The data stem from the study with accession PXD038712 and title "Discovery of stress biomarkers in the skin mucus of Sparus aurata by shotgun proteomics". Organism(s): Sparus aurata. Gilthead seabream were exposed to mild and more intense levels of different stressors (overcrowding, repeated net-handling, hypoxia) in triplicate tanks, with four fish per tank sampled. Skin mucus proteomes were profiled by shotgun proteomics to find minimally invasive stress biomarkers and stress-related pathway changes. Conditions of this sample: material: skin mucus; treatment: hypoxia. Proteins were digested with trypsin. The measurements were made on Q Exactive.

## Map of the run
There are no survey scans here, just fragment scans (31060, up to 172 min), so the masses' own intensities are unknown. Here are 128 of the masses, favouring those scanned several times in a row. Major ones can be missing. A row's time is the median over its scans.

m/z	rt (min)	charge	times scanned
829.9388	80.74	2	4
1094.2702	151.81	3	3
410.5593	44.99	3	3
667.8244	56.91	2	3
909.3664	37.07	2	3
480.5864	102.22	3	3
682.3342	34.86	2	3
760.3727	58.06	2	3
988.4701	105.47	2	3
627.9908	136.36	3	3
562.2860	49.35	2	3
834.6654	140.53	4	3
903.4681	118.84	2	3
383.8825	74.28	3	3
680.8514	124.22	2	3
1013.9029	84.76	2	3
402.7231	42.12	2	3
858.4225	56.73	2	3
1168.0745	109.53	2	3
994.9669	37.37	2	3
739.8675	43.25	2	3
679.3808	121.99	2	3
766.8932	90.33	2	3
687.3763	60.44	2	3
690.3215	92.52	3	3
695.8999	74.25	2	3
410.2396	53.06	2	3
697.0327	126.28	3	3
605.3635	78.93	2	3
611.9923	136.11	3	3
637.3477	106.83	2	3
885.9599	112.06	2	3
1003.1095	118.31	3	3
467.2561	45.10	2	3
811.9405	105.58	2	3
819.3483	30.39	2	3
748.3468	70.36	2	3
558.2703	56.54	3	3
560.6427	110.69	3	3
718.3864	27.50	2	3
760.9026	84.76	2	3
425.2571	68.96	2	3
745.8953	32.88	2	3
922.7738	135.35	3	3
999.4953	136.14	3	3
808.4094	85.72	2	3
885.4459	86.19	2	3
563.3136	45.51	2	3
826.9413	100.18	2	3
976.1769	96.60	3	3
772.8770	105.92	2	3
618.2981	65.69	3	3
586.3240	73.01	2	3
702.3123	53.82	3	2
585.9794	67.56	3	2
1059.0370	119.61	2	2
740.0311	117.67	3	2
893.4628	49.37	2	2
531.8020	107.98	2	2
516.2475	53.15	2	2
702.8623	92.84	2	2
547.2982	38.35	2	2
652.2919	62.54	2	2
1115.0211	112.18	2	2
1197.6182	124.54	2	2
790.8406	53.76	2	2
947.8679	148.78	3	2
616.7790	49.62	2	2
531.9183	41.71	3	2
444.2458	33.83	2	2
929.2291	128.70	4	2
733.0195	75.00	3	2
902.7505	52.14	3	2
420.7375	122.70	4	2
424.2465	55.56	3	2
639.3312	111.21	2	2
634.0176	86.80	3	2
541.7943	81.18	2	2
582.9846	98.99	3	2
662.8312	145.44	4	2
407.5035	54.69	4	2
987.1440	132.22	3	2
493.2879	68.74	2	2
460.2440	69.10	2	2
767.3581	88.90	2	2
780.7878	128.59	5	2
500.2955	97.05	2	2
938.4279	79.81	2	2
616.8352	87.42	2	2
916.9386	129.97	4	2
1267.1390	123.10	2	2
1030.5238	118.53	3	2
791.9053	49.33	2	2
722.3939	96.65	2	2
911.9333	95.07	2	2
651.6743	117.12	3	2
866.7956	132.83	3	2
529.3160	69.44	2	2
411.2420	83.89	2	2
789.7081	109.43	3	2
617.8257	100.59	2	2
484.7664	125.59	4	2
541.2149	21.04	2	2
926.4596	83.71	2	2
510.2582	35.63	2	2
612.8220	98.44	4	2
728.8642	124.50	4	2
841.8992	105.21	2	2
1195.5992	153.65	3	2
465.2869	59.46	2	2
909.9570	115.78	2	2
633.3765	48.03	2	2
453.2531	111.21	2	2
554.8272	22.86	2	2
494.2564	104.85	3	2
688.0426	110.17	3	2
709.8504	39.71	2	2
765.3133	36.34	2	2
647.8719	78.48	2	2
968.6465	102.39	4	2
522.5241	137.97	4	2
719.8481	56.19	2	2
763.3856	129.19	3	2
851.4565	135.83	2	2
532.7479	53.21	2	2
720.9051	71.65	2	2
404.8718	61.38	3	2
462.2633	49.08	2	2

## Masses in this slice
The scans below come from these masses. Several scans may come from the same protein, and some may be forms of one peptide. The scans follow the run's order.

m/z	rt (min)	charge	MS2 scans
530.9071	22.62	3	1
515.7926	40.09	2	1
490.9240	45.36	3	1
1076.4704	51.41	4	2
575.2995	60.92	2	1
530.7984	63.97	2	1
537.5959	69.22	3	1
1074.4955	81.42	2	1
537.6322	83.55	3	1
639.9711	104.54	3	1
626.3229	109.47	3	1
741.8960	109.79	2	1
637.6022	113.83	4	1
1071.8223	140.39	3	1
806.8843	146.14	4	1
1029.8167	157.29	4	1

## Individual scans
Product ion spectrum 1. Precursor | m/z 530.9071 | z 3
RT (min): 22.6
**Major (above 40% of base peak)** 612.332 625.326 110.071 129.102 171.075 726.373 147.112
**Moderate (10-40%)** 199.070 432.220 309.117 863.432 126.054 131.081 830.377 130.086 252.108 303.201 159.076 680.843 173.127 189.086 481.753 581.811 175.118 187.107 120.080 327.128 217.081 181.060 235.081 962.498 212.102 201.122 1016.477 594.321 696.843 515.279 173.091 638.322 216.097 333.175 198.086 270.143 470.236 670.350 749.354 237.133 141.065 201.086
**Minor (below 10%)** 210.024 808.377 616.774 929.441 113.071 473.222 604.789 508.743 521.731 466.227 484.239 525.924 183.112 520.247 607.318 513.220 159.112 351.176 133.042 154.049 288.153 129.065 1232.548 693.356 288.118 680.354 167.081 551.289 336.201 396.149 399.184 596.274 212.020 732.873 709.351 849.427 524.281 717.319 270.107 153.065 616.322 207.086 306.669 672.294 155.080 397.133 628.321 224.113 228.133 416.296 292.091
ID: ASAESESVC(cam)SLHGEK
Confidence: 99%
Protein: a variant or close relative of Tripartite motif containing 35-13 (A0A671XWG1)
Marked peaks: immonium H = 110.071, y1-H2O = 129.102, y1-NH3 = 130.086, a2 = 131.081, immonium C(cam) = 133.042, b2-H2O = 141.065, y1 = 147.112, b2 = 159.076, b3-H2O = 212.102, SAE-H2O internal = 270.107, SAE internal = 288.118, y3 = 333.175, y4 = 470.236, y9²⁺ = 508.743, y11²⁺ = 616.774, y6 = 670.350, y12-H2O²⁺ = 672.294, y7 = 830.377, y8 = 929.441, y9 = 1016.477, y11 = 1232.548

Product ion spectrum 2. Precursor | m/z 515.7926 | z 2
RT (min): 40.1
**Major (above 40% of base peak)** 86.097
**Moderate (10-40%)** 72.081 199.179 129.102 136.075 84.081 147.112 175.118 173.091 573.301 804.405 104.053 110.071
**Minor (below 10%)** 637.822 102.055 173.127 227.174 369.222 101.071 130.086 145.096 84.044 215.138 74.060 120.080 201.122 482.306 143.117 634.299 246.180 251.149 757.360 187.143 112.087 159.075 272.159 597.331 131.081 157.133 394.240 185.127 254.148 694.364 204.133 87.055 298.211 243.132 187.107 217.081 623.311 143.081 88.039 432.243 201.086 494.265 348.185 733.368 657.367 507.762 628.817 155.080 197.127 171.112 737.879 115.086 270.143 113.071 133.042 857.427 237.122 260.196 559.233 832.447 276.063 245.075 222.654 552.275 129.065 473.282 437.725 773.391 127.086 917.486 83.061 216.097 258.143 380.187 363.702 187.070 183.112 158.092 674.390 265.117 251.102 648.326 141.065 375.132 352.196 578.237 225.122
ID: IIAVSDGEVK
Confidence: 99%
Protein: 5'-3' exoribonuclease 1 (XRN1, A0A671WIT7)
Marked peaks: immonium V = 72.081, immonium E-H2O = 84.044, immonium K-NH3 = 84.081, immonium L/I = 86.097, immonium D = 88.039, immonium E = 102.055, y1-H2O = 129.102, y1-NH3 = 130.086, y1 = 147.112, a2 = 199.179, b2 = 227.174, y2 = 246.180, AVS internal = 258.143, b3 = 298.211, y4 = 432.243, y6 = 634.299, y7 = 733.368, y8 = 804.405, y9 = 917.486

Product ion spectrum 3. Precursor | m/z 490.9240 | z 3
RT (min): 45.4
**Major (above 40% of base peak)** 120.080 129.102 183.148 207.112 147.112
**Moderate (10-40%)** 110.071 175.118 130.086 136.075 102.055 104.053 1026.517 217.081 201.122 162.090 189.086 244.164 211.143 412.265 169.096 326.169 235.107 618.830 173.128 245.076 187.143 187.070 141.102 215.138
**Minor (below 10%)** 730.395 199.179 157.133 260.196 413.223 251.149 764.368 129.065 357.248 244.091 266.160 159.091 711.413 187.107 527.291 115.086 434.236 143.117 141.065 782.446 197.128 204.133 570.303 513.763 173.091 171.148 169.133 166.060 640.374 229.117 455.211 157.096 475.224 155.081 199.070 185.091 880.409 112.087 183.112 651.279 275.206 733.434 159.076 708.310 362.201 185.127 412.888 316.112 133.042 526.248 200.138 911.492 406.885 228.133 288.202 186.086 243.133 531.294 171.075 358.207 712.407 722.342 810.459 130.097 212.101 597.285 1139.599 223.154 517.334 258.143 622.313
ID: FSPIDEAALDHKK
Confidence: 99%
Protein: Tripartite motif containing 35-13 (A0A671XWG1)
Marked peaks: immonium E = 102.055, immonium H = 110.071, immonium F = 120.080, y1-H2O = 129.102, y1-NH3 = 130.086, y1 = 147.112, a2 = 207.112, b2 = 235.107, y2 = 275.206, DEA internal = 316.112, PID internal = 326.169, y3 = 412.265, y11³⁺ = 412.888, PIDE internal = 455.211, y9²⁺ = 513.763, PIDEA internal = 526.248, y4 = 527.291, y10²⁺ = 570.303, PIDEAA internal = 597.285, y11²⁺ = 618.830, y5 = 640.374, y6 = 711.413, y7 = 782.446, y8 = 911.492, y9 = 1026.517, y10 = 1139.599

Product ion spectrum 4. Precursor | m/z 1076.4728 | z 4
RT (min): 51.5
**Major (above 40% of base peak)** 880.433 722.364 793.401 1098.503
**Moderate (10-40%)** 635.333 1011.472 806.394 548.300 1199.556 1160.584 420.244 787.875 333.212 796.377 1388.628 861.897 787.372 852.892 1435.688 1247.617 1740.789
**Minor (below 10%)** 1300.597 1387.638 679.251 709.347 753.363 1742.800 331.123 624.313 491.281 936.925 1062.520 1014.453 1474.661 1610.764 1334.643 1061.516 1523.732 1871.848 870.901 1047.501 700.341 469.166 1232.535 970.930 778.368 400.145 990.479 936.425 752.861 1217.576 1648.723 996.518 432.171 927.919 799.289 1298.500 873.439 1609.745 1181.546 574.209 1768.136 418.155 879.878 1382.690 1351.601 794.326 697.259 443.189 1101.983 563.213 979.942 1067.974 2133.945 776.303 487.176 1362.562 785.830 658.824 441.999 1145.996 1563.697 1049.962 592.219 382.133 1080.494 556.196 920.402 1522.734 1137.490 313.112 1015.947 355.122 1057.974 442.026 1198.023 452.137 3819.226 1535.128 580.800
ID: no confident match

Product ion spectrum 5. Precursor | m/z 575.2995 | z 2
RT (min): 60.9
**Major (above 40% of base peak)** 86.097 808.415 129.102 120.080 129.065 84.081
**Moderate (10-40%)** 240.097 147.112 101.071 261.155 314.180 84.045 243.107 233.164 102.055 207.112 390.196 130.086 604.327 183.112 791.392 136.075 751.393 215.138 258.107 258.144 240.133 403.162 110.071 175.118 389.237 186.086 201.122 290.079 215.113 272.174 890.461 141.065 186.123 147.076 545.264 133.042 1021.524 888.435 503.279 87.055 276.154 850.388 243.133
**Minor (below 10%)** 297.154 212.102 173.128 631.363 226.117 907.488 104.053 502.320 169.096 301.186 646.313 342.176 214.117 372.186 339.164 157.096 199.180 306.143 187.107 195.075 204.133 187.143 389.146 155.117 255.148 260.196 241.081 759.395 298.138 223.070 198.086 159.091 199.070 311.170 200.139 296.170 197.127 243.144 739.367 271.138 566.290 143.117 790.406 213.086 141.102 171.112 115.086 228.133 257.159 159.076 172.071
ID: GAGGVGFTLEGGK
Confidence: 99%
Protein: Interleukin 16 (IL16, A0A671TQB0)
Marked peaks: immonium E-H2O = 84.045, immonium K-NH3 = 84.081, immonium L/I = 86.097, a2 = 101.071, immonium E = 102.055, immonium F = 120.080, b2 = 129.065, y1-H2O = 129.102, y1-NH3 = 130.086, y1 = 147.112, GV internal = 157.096, b3 = 186.086, y2-H2O = 186.123, y2-NH3 = 187.107, TL-CO internal = 187.143, TL-H2O internal = 197.127, y2 = 204.133, GGV internal = 214.117, a4 = 215.113, TL internal = 215.138, b4 = 243.107, LE internal = 243.133, y3-H2O = 243.144, y3 = 261.155, GGVG internal = 271.138, GFT internal = 306.143, a5 = 314.180, b5 = 342.176, y4-H2O = 372.186, y4 = 390.196, y5 = 503.279, precursor-H2O²⁺ = 566.290, y6 = 604.327, y7 = 751.393, y8-H2O = 790.406, y8-NH3 = 791.392, y8 = 808.415, y9-NH3 = 890.461, y9 = 907.488, y11 = 1021.524

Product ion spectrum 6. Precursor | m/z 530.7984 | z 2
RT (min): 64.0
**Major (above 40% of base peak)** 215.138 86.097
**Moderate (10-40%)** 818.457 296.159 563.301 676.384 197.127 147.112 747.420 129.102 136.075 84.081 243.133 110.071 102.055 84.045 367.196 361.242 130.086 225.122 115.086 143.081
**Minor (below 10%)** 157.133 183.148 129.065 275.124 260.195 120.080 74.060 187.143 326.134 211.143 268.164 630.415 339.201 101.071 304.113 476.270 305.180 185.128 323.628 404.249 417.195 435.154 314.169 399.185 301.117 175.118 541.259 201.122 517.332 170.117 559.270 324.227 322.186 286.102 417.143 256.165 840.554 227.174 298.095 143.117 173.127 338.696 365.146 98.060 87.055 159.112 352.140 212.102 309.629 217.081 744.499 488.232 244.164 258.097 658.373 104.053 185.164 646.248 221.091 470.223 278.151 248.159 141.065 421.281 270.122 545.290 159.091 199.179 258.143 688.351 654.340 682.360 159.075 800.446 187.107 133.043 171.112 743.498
ID: EIAALSDTIK
Confidence: 99%
Protein: Tripartite motif containing 35-13 (A0A671XWG1)
Marked peaks: immonium T = 74.060, immonium E-H2O = 84.045, immonium K-NH3 = 84.081, immonium L/I = 86.097, a1 = 102.055, AA-CO internal = 115.086, y1-H2O = 129.102, y1-NH3 = 130.086, AA internal = 143.081, y1 = 147.112, IA-CO internal = 157.133, LS-CO internal = 173.127, IA internal = 185.128, LS internal = 201.122, a2 = 215.138, DT internal = 217.081, b2-H2O = 225.122, b2 = 243.133, IAA internal = 256.165, y2 = 260.195, SDT-H2O internal = 286.102, b3-H2O = 296.159, SDT internal = 304.113, b3 = 314.169, y6²⁺ = 338.696, y3 = 361.242, b4-H2O = 367.196, LSDT internal = 417.195, y4 = 476.270, y5-H2O = 545.290, y5 = 563.301, y6-H2O = 658.373, y6 = 676.384, y7 = 747.420, y8-H2O = 800.446, y8 = 818.457

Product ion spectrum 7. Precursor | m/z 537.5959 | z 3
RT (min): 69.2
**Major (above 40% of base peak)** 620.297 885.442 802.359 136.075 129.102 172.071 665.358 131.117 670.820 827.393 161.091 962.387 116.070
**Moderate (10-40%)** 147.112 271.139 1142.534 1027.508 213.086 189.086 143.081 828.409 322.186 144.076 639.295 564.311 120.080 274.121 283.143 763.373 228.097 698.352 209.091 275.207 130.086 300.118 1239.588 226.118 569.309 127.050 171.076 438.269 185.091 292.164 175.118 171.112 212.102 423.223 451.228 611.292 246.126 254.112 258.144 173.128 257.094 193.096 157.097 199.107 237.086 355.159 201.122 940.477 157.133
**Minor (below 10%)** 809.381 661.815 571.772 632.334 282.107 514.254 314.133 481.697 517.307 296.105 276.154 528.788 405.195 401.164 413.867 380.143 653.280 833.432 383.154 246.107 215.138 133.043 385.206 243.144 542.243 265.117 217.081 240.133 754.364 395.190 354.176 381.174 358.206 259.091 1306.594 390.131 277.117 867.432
ID: NGVTPDSIEEMYKK
Confidence: 95%
Protein: Large ribosomal subunit protein uL18 (RPL5, A0A671V307)
Marked peaks: y1-H2O = 129.102, y1-NH3 = 130.086, immonium Y = 136.075, a2 = 144.076, y1 = 147.112, b2 = 172.071, GVT-H2O internal = 240.133, a3 = 243.144, b3-NH3 = 254.112, GVT internal = 258.144, b3 = 271.139, y2 = 275.207, PDS-H2O internal = 282.107, PDS internal = 300.118, TPD internal = 314.133, b4-H2O = 354.176, b4-NH3 = 355.159, EEM internal = 390.131, TPDS internal = 401.164, y6-H2O²⁺ = 405.195, y3 = 438.269, b5-H2O = 451.228, y8²⁺ = 514.254, PDSIE internal = 542.243, y4 = 569.309, y9²⁺ = 571.772, y10-H2O²⁺ = 611.292, y10²⁺ = 620.297, b7-H2O = 653.280, y11-H2O²⁺ = 661.815, y11²⁺ = 670.820, y5 = 698.352, y6-H2O = 809.381, y6 = 827.393, y7 = 940.477, y8 = 1027.508, y9 = 1142.534, y10 = 1239.588
Looks chimeric with: LC(cam)YTDFEK/2 at m/z 538.24, with b2 = 274.121, y2 = 276.154, y3 = 423.223, y5 = 639.295, y6 = 802.359, y7 = 962.387

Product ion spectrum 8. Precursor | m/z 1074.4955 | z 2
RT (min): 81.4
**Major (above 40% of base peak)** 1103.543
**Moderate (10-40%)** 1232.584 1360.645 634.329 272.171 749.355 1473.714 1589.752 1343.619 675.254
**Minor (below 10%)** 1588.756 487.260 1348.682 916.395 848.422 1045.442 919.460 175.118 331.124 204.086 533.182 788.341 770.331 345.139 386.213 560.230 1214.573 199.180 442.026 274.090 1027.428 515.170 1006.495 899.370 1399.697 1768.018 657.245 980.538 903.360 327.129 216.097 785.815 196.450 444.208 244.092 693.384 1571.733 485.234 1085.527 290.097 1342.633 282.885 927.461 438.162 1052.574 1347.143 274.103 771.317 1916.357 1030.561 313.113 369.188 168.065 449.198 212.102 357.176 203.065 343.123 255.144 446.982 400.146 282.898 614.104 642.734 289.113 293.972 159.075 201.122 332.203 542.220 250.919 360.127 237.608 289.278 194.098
ID: AASDSQDLQEPSAVDFTNPR
Confidence: 99%
Protein: Interleukin 16 (IL16, A0A671TQB0)
Marked peaks: AS internal = 159.075, y1 = 175.118, SD internal = 203.065, b3-H2O = 212.102, SQ internal = 216.097, QD internal = 244.092, y2-NH3 = 255.144, y2 = 272.171, ASD internal = 274.103, SDS internal = 290.097, DSQ-H2O internal = 313.113, b4-H2O = 327.129, DSQ internal = 331.124, b4 = 345.139, QDL internal = 357.176, y3-NH3 = 369.188, y3 = 386.213, SQDL internal = 444.208, QDLQ internal = 485.234, y4 = 487.260, b6-H2O = 542.220, b6 = 560.230, y5 = 634.329, b7-H2O = 657.245, b7 = 675.254, y6 = 749.355, b8-H2O = 770.331, b8-NH3 = 771.317, b8 = 788.341, y7 = 848.422, b9-NH3 = 899.370, b9 = 916.395, y8 = 919.460, y9 = 1006.495, b10-H2O = 1027.428, b10 = 1045.442, y10-H2O = 1085.527, y10 = 1103.543, y11-H2O = 1214.573, y11 = 1232.584, y12-H2O = 1342.633, y12-NH3 = 1343.619, y12 = 1360.645, y13 = 1473.714, y14-NH3 = 1571.733, y14 = 1588.756, y14 M+1 = 1589.752

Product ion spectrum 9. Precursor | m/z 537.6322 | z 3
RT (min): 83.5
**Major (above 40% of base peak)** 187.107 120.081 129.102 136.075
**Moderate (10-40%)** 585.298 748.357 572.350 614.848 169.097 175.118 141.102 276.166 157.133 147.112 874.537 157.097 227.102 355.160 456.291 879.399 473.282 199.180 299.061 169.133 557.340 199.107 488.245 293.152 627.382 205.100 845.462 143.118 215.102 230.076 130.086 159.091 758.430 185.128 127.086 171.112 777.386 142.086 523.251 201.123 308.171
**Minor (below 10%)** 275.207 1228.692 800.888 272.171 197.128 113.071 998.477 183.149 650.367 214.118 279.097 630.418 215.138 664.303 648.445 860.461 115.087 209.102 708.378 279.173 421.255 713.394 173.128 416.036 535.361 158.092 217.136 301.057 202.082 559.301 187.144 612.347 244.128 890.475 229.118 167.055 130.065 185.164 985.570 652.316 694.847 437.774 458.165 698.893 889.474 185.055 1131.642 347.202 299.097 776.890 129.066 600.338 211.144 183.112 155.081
ID: DVPAPEQPELFLKK
Confidence: 99%
Protein: Serine/threonine protein phosphatase 2A regulatory subunit (PPP2R5E, A0A671WVX3)
Marked peaks: immonium F = 120.081, y1-H2O = 129.102, y1-NH3 = 130.086, y1 = 147.112, a2 = 187.107, b2 = 215.102, y2 = 275.207, PEQ internal = 355.160, y7²⁺ = 437.774, PAPEQ internal = 523.251, y4 = 535.361, PELFL internal = 600.338, y10²⁺ = 614.848, y5 = 648.445, y11²⁺ = 650.367, y12²⁺ = 698.893, y7 = 874.537, y8-NH3 = 985.570, y9 = 1131.642, y10 = 1228.692

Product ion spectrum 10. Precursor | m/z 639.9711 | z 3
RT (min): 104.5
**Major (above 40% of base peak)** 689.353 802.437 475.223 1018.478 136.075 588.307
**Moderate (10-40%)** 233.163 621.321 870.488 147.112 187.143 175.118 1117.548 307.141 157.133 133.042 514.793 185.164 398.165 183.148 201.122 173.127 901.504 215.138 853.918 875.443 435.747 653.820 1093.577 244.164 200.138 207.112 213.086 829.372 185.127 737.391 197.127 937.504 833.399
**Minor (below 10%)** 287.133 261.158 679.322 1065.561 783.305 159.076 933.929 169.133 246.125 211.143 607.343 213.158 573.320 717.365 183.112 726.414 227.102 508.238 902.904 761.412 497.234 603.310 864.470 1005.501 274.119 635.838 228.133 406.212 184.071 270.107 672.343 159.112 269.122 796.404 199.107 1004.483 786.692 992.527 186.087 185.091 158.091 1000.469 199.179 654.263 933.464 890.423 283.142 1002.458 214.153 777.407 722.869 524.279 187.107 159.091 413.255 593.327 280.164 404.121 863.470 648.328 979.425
ID: LFC(cam)LDHQEPVC(cam)LVC(cam)K
Confidence: 90%
Protein: Tripartite motif containing 35-13 (A0A671XWG1)
Marked peaks: immonium C(cam) = 133.042, y1 = 147.112, a2 = 233.163, b2 = 261.158, y2 = 307.141, y3 = 406.212, y5 = 679.322, y13²⁺ = 829.372, y7 = 875.443, y14²⁺ = 902.904, y8 = 1004.483

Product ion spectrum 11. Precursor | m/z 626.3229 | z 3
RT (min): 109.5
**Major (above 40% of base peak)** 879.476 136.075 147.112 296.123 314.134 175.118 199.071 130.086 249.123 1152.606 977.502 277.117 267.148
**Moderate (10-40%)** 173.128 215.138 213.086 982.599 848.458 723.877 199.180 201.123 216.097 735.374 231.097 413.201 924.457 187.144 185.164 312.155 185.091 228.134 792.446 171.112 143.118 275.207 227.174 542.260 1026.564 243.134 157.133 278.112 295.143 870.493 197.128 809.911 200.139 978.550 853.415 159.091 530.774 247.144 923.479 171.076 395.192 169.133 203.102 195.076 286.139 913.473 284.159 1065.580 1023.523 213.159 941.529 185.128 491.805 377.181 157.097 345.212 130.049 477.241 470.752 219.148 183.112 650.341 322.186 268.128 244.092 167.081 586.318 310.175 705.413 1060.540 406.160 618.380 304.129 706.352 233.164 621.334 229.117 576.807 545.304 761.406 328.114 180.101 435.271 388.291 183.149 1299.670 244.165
ID: (ac)-STTVFFSSVSSSTEIKK
Confidence: 99%
Protein: SH3 domain-binding glutamic acid-rich-like protein 3 (zgc:153284, A0A671VR41)
Marked peaks: b1 = 130.049, y1-NH3 = 130.086, y1 = 147.112, a2 = 203.102, b2-H2O = 213.086, b2 = 231.097, y2 = 275.207, b3-H2O = 314.134, y3 = 388.291, b4-H2O = 413.201, y11²⁺ = 576.807, y5 = 618.380, y12²⁺ = 650.341, y6 = 705.413, y13²⁺ = 723.877, y7 = 792.446, y8 = 879.476, y9 = 978.550, y10 = 1065.580, y11 = 1152.606, y12 = 1299.670

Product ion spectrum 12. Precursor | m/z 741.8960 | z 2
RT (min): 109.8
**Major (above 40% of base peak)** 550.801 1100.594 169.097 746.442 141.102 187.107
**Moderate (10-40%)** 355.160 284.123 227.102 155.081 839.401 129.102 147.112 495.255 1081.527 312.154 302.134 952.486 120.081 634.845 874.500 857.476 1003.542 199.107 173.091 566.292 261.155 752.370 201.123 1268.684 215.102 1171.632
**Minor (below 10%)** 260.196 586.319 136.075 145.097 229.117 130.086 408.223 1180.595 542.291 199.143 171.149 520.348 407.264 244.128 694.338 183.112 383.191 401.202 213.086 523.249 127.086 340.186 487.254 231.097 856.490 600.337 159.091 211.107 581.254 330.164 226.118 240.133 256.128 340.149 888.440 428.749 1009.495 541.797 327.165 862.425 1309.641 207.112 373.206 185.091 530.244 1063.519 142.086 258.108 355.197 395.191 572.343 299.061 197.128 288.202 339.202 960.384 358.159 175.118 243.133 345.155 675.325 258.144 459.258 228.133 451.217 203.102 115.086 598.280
Compared with scan 9, the neutral mass is about 128.10 Da lighter. Shared peaks include that scan's b2 and y1. Moved by the same mass: scan 9's y4 to 407.264 (y3 here), y5 to 520.348 (y4 here), y7 to 746.442 (y6 here), y9 to 1003.542 (y8 here), y10 to 1100.594 (y9 here).
ID: DVPAPEQPELFLK
Confidence: 99%
Protein: Serine/threonine protein phosphatase 2A regulatory subunit (PPP2R5E, A0A671WVX3)
Marked peaks: immonium F = 120.081, y1-H2O = 129.102, y1-NH3 = 130.086, PA-CO internal = 141.102, y1 = 147.112, PA internal = 169.097, a2 = 187.107, VP internal = 197.128, PE-CO internal = 199.107, b2 = 215.102, QP internal = 226.118, PE internal = 227.102, EL internal = 243.133, EQ internal = 258.108, y2 = 260.196, b3 = 312.154, PEL internal = 340.186, PEQ internal = 355.160, a4 = 355.197, b4 = 383.191, PAPE internal = 395.191, y3 = 407.264, y7-H2O²⁺ = 428.749, PELF internal = 487.254, y4 = 520.348, PAPEQ internal = 523.249, y9-H2O²⁺ = 541.797, y9-NH3²⁺ = 542.291, y9²⁺ = 550.801, PEQPE internal = 581.254, y10²⁺ = 586.319, PELFL internal = 600.337, y11²⁺ = 634.845, PEQPEL internal = 694.338, y6 = 746.442, y7-H2O = 856.490, y7-NH3 = 857.476, y7 = 874.500, y8 = 1003.542, y9 = 1100.594, y10 = 1171.632, y11 = 1268.684
Looks chimeric with: ATEVELSWASFNK/2 at m/z 741.37, with b2 = 173.091, y2 = 261.155, b3 = 302.134, b4 = 401.202, y3 = 408.223, y4 = 495.255, b5 = 530.244, y5 = 566.292, y6 = 752.370, y7 = 839.401, y8 = 952.486, y9 = 1081.527, y10 = 1180.595, y11 = 1309.641

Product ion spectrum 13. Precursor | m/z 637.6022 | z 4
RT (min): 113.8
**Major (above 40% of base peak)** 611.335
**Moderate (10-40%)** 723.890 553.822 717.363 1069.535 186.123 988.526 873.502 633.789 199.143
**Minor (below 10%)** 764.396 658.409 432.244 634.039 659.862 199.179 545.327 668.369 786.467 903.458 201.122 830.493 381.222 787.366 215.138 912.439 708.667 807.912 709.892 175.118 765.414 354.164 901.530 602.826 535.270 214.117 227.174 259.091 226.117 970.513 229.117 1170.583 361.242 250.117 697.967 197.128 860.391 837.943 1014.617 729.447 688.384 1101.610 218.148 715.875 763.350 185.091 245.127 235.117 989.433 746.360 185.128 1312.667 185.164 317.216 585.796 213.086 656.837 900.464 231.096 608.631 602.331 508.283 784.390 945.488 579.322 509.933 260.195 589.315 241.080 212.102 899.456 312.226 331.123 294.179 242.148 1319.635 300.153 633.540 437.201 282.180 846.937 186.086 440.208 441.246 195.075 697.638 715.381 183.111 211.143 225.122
ID: RVQQRPLLDDPQLDSGALIDVAK
Confidence: 99%
Protein: Tripartite motif containing 35-13 (A0A671XWG1)
Marked peaks: DP-CO internal = 185.091, AL internal = 185.128, LL-CO internal = 199.179, y2-NH3 = 201.122, PL internal = 211.143, DP internal = 213.086, y2 = 218.148, PQ internal = 226.117, LL internal = 227.174, LD internal = 229.117, QL internal = 242.148, y3 = 317.216, DSGA internal = 331.123, y4 = 432.244, y5 = 545.327, b9²⁺ = 553.822, b10-H2O²⁺ = 602.331, b10-NH3²⁺ = 602.826, b10²⁺ = 611.335, y6 = 658.409, b11²⁺ = 659.862, b12-NH3²⁺ = 715.381, b12²⁺ = 723.890, y7 = 729.447, y8 = 786.467, b14²⁺ = 837.943, y9 = 873.502, b17²⁺ = 945.488, y10-H2O = 970.513, y10 = 988.526, y11 = 1101.610

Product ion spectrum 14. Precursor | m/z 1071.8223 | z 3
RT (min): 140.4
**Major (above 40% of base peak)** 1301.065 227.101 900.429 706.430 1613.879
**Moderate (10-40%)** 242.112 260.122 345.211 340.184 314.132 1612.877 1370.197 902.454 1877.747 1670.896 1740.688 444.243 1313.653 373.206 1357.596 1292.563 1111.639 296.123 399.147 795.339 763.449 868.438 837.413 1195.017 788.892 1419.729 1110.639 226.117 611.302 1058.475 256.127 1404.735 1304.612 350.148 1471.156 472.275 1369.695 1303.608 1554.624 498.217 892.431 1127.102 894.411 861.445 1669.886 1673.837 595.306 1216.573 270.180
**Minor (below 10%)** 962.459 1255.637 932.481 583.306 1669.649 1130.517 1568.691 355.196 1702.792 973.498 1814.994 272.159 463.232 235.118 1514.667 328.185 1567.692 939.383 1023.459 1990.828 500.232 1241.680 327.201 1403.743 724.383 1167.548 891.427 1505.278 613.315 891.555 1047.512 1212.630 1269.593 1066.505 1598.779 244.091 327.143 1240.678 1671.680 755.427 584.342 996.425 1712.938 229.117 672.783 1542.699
ID: VSSPEIPDADVLLHADC(cam)NEQEVMC(cam)EISR
Confidence: 90%
Protein: TAP binding protein like (tapbpl, A0A671WL64)
Marked peaks: b3-H2O = 256.127, SPE-H2O internal = 296.123, SPE internal = 314.132, DVL internal = 328.185, PEI internal = 340.184, PDAD internal = 399.147, PDADV internal = 498.217, b5 = 500.232, b6-H2O = 595.306, PDADVL internal = 611.302, b6 = 613.315, y6 = 795.339, y7 = 894.411, y15²⁺ = 939.383, y8 = 1023.459, y20²⁺ = 1195.017, y22²⁺ = 1301.065, y23²⁺ = 1357.596, y12 = 1554.624, y13 = 1669.649, y14 = 1740.688, y15 = 1877.747, y16 = 1990.828

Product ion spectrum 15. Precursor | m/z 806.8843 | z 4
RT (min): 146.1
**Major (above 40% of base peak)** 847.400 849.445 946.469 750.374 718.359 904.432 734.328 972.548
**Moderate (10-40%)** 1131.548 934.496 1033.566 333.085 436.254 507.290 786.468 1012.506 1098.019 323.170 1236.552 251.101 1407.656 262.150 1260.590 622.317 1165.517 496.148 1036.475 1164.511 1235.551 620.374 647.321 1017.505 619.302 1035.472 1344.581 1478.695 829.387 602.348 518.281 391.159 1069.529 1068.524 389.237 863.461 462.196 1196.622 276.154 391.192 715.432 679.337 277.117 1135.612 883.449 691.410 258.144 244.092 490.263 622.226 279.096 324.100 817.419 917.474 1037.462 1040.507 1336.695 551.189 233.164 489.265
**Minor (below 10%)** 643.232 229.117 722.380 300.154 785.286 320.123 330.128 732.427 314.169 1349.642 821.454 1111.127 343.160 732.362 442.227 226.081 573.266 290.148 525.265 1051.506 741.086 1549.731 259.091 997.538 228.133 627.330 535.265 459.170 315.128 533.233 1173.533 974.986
ID: ALPPQIAN(deam)GAVYC(cam)GDFAAFENAVEAEELEK
Confidence: 95%
Protein: SH3 domain-binding glutamic acid-rich-like protein 3 (zgc:153284, A0A671VR41)
Marked peaks: GAV internal = 228.133, AN(deam)G internal = 244.092, y2-H2O = 258.144, y2 = 276.154, FAA internal = 290.148, IAN(deam) internal = 300.154, ENA internal = 315.128, GDF internal = 320.123, PPQ internal = 323.170, EAE internal = 330.128, C(cam)GD internal = 333.085, N(deam)GAV internal = 343.160, y3 = 389.237, FEN internal = 391.159, LPPQ internal = 436.254, EAEE internal = 459.170, AFEN internal = 462.196, b5-NH3 = 490.263, YC(cam)GD internal = 496.148, b5 = 507.290, y4 = 518.281, PQIAN(deam) internal = 525.265, b6 = 620.374, PPQIAN(deam) internal = 622.317, y5 = 647.321, b7 = 691.410, y6 = 718.359, y7-H2O = 829.387, y7 = 847.400, b9 = 863.461, b10-NH3 = 917.474, b10 = 934.496, y8 = 946.469, y9 = 1017.505, b11 = 1033.566, y10 = 1131.548, b12 = 1196.622, y11 = 1260.590, y12 = 1407.656, y13 = 1478.695, y14 = 1549.731

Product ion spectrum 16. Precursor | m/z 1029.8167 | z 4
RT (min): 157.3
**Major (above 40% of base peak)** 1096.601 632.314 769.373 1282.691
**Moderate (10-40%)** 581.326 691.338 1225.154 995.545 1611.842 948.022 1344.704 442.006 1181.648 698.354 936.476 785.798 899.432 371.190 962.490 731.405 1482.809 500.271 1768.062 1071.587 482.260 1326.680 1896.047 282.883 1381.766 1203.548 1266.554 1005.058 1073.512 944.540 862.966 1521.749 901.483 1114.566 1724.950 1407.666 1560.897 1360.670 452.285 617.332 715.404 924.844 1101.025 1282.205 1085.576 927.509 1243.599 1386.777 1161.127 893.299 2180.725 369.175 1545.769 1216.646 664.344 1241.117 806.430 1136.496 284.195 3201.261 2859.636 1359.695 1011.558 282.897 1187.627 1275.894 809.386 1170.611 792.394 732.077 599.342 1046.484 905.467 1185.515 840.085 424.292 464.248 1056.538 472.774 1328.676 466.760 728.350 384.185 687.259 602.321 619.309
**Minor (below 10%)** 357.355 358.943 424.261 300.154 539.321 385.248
ID: ELGSLVQSLSATASPLIQEPSIGLLETVTSVLLHPSMAAR
Confidence: 90%
Protein: HEAT repeat-containing protein 5B (HEATR5B, A0A671VDE9)
Marked peaks: IGL internal = 284.195, b3 = 300.154, b4-H2O = 369.175, IQE internal = 371.190, PLIQ internal = 452.285, b5-H2O = 482.260, b5 = 500.271, b6-H2O = 581.326, b6 = 599.342, y6 = 632.314, y21³⁺ = 731.405, y7 = 769.373, y15²⁺ = 806.430, y16²⁺ = 862.966, y26³⁺ = 924.844, b9 = 927.509, y18²⁺ = 948.022, y9 = 995.545, b11 = 1085.576, y21²⁺ = 1096.601, y22²⁺ = 1161.127, y11 = 1181.648, y23-NH3²⁺ = 1216.646, y23²⁺ = 1225.154, y12 = 1282.691, b14-H2O = 1326.680, b14 = 1344.704, y13 = 1381.766, y26²⁺ = 1386.777, y14 = 1482.809, y15 = 1611.842, y16 = 1724.950

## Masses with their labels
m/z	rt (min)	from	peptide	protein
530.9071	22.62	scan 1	ASAESESVC(cam)SLHGEK	a variant or close relative of Tripartite motif containing 35-13 (A0A671XWG1)
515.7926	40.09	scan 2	IIAVSDGEVK	XRN1
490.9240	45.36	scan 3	FSPIDEAALDHKK	Tripartite motif containing 35-13 (A0A671XWG1)
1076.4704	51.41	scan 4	unknown	-
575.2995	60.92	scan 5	GAGGVGFTLEGGK	IL16
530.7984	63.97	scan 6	EIAALSDTIK	Tripartite motif containing 35-13 (A0A671XWG1)
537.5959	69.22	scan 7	NGVTPDSIEEMYKK	RPL5
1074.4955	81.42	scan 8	AASDSQDLQEPSAVDFTNPR	IL16
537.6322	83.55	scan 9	DVPAPEQPELFLKK	PPP2R5E
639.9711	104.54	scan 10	LFC(cam)LDHQEPVC(cam)LVC(cam)K	Tripartite motif containing 35-13 (A0A671XWG1)
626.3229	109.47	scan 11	(ac)-STTVFFSSVSSSTEIKK	SH3 domain-binding glutamic acid-rich-like protein 3 (A0A671VR41)
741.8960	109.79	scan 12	DVPAPEQPELFLK	PPP2R5E
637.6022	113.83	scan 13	RVQQRPLLDDPQLDSGALIDVAK	Tripartite motif containing 35-13 (A0A671XWG1)
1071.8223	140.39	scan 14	VSSPEIPDADVLLHADC(cam)NEQEVMC(cam)EISR	tapbpl
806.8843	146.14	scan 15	ALPPQIAN(deam)GAVYC(cam)GDFAAFENAVEAEELEK	SH3 domain-binding glutamic acid-rich-like protein 3 (A0A671VR41)
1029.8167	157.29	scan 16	ELGSLVQSLSATASPLIQEPSIGLLETVTSVLLHPSMAAR	HEATR5B

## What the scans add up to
- Scans 1, 3, 6, 10 and 13: 5 peptides of Tripartite motif containing 35-13 (A0A671XWG1) or of its close relatives.
- Scans 5 and 8: 2 peptides of Interleukin 16 (IL16, A0A671TQB0). These scans cover residues 1291-1310 and 1507-1519 of its 1590 residues.
- Scans 9 and 12: 2 peptides of Serine/threonine protein phosphatase 2A regulatory subunit (PPP2R5E, A0A671WVX3). These scans cover residues 65-78 of its 479 residues.
- Scans 11 and 15: 2 peptides of SH3 domain-binding glutamic acid-rich-like protein 3 (zgc:153284, A0A671VR41). These scans cover residues 2-18 and 58-87 of its 91 residues.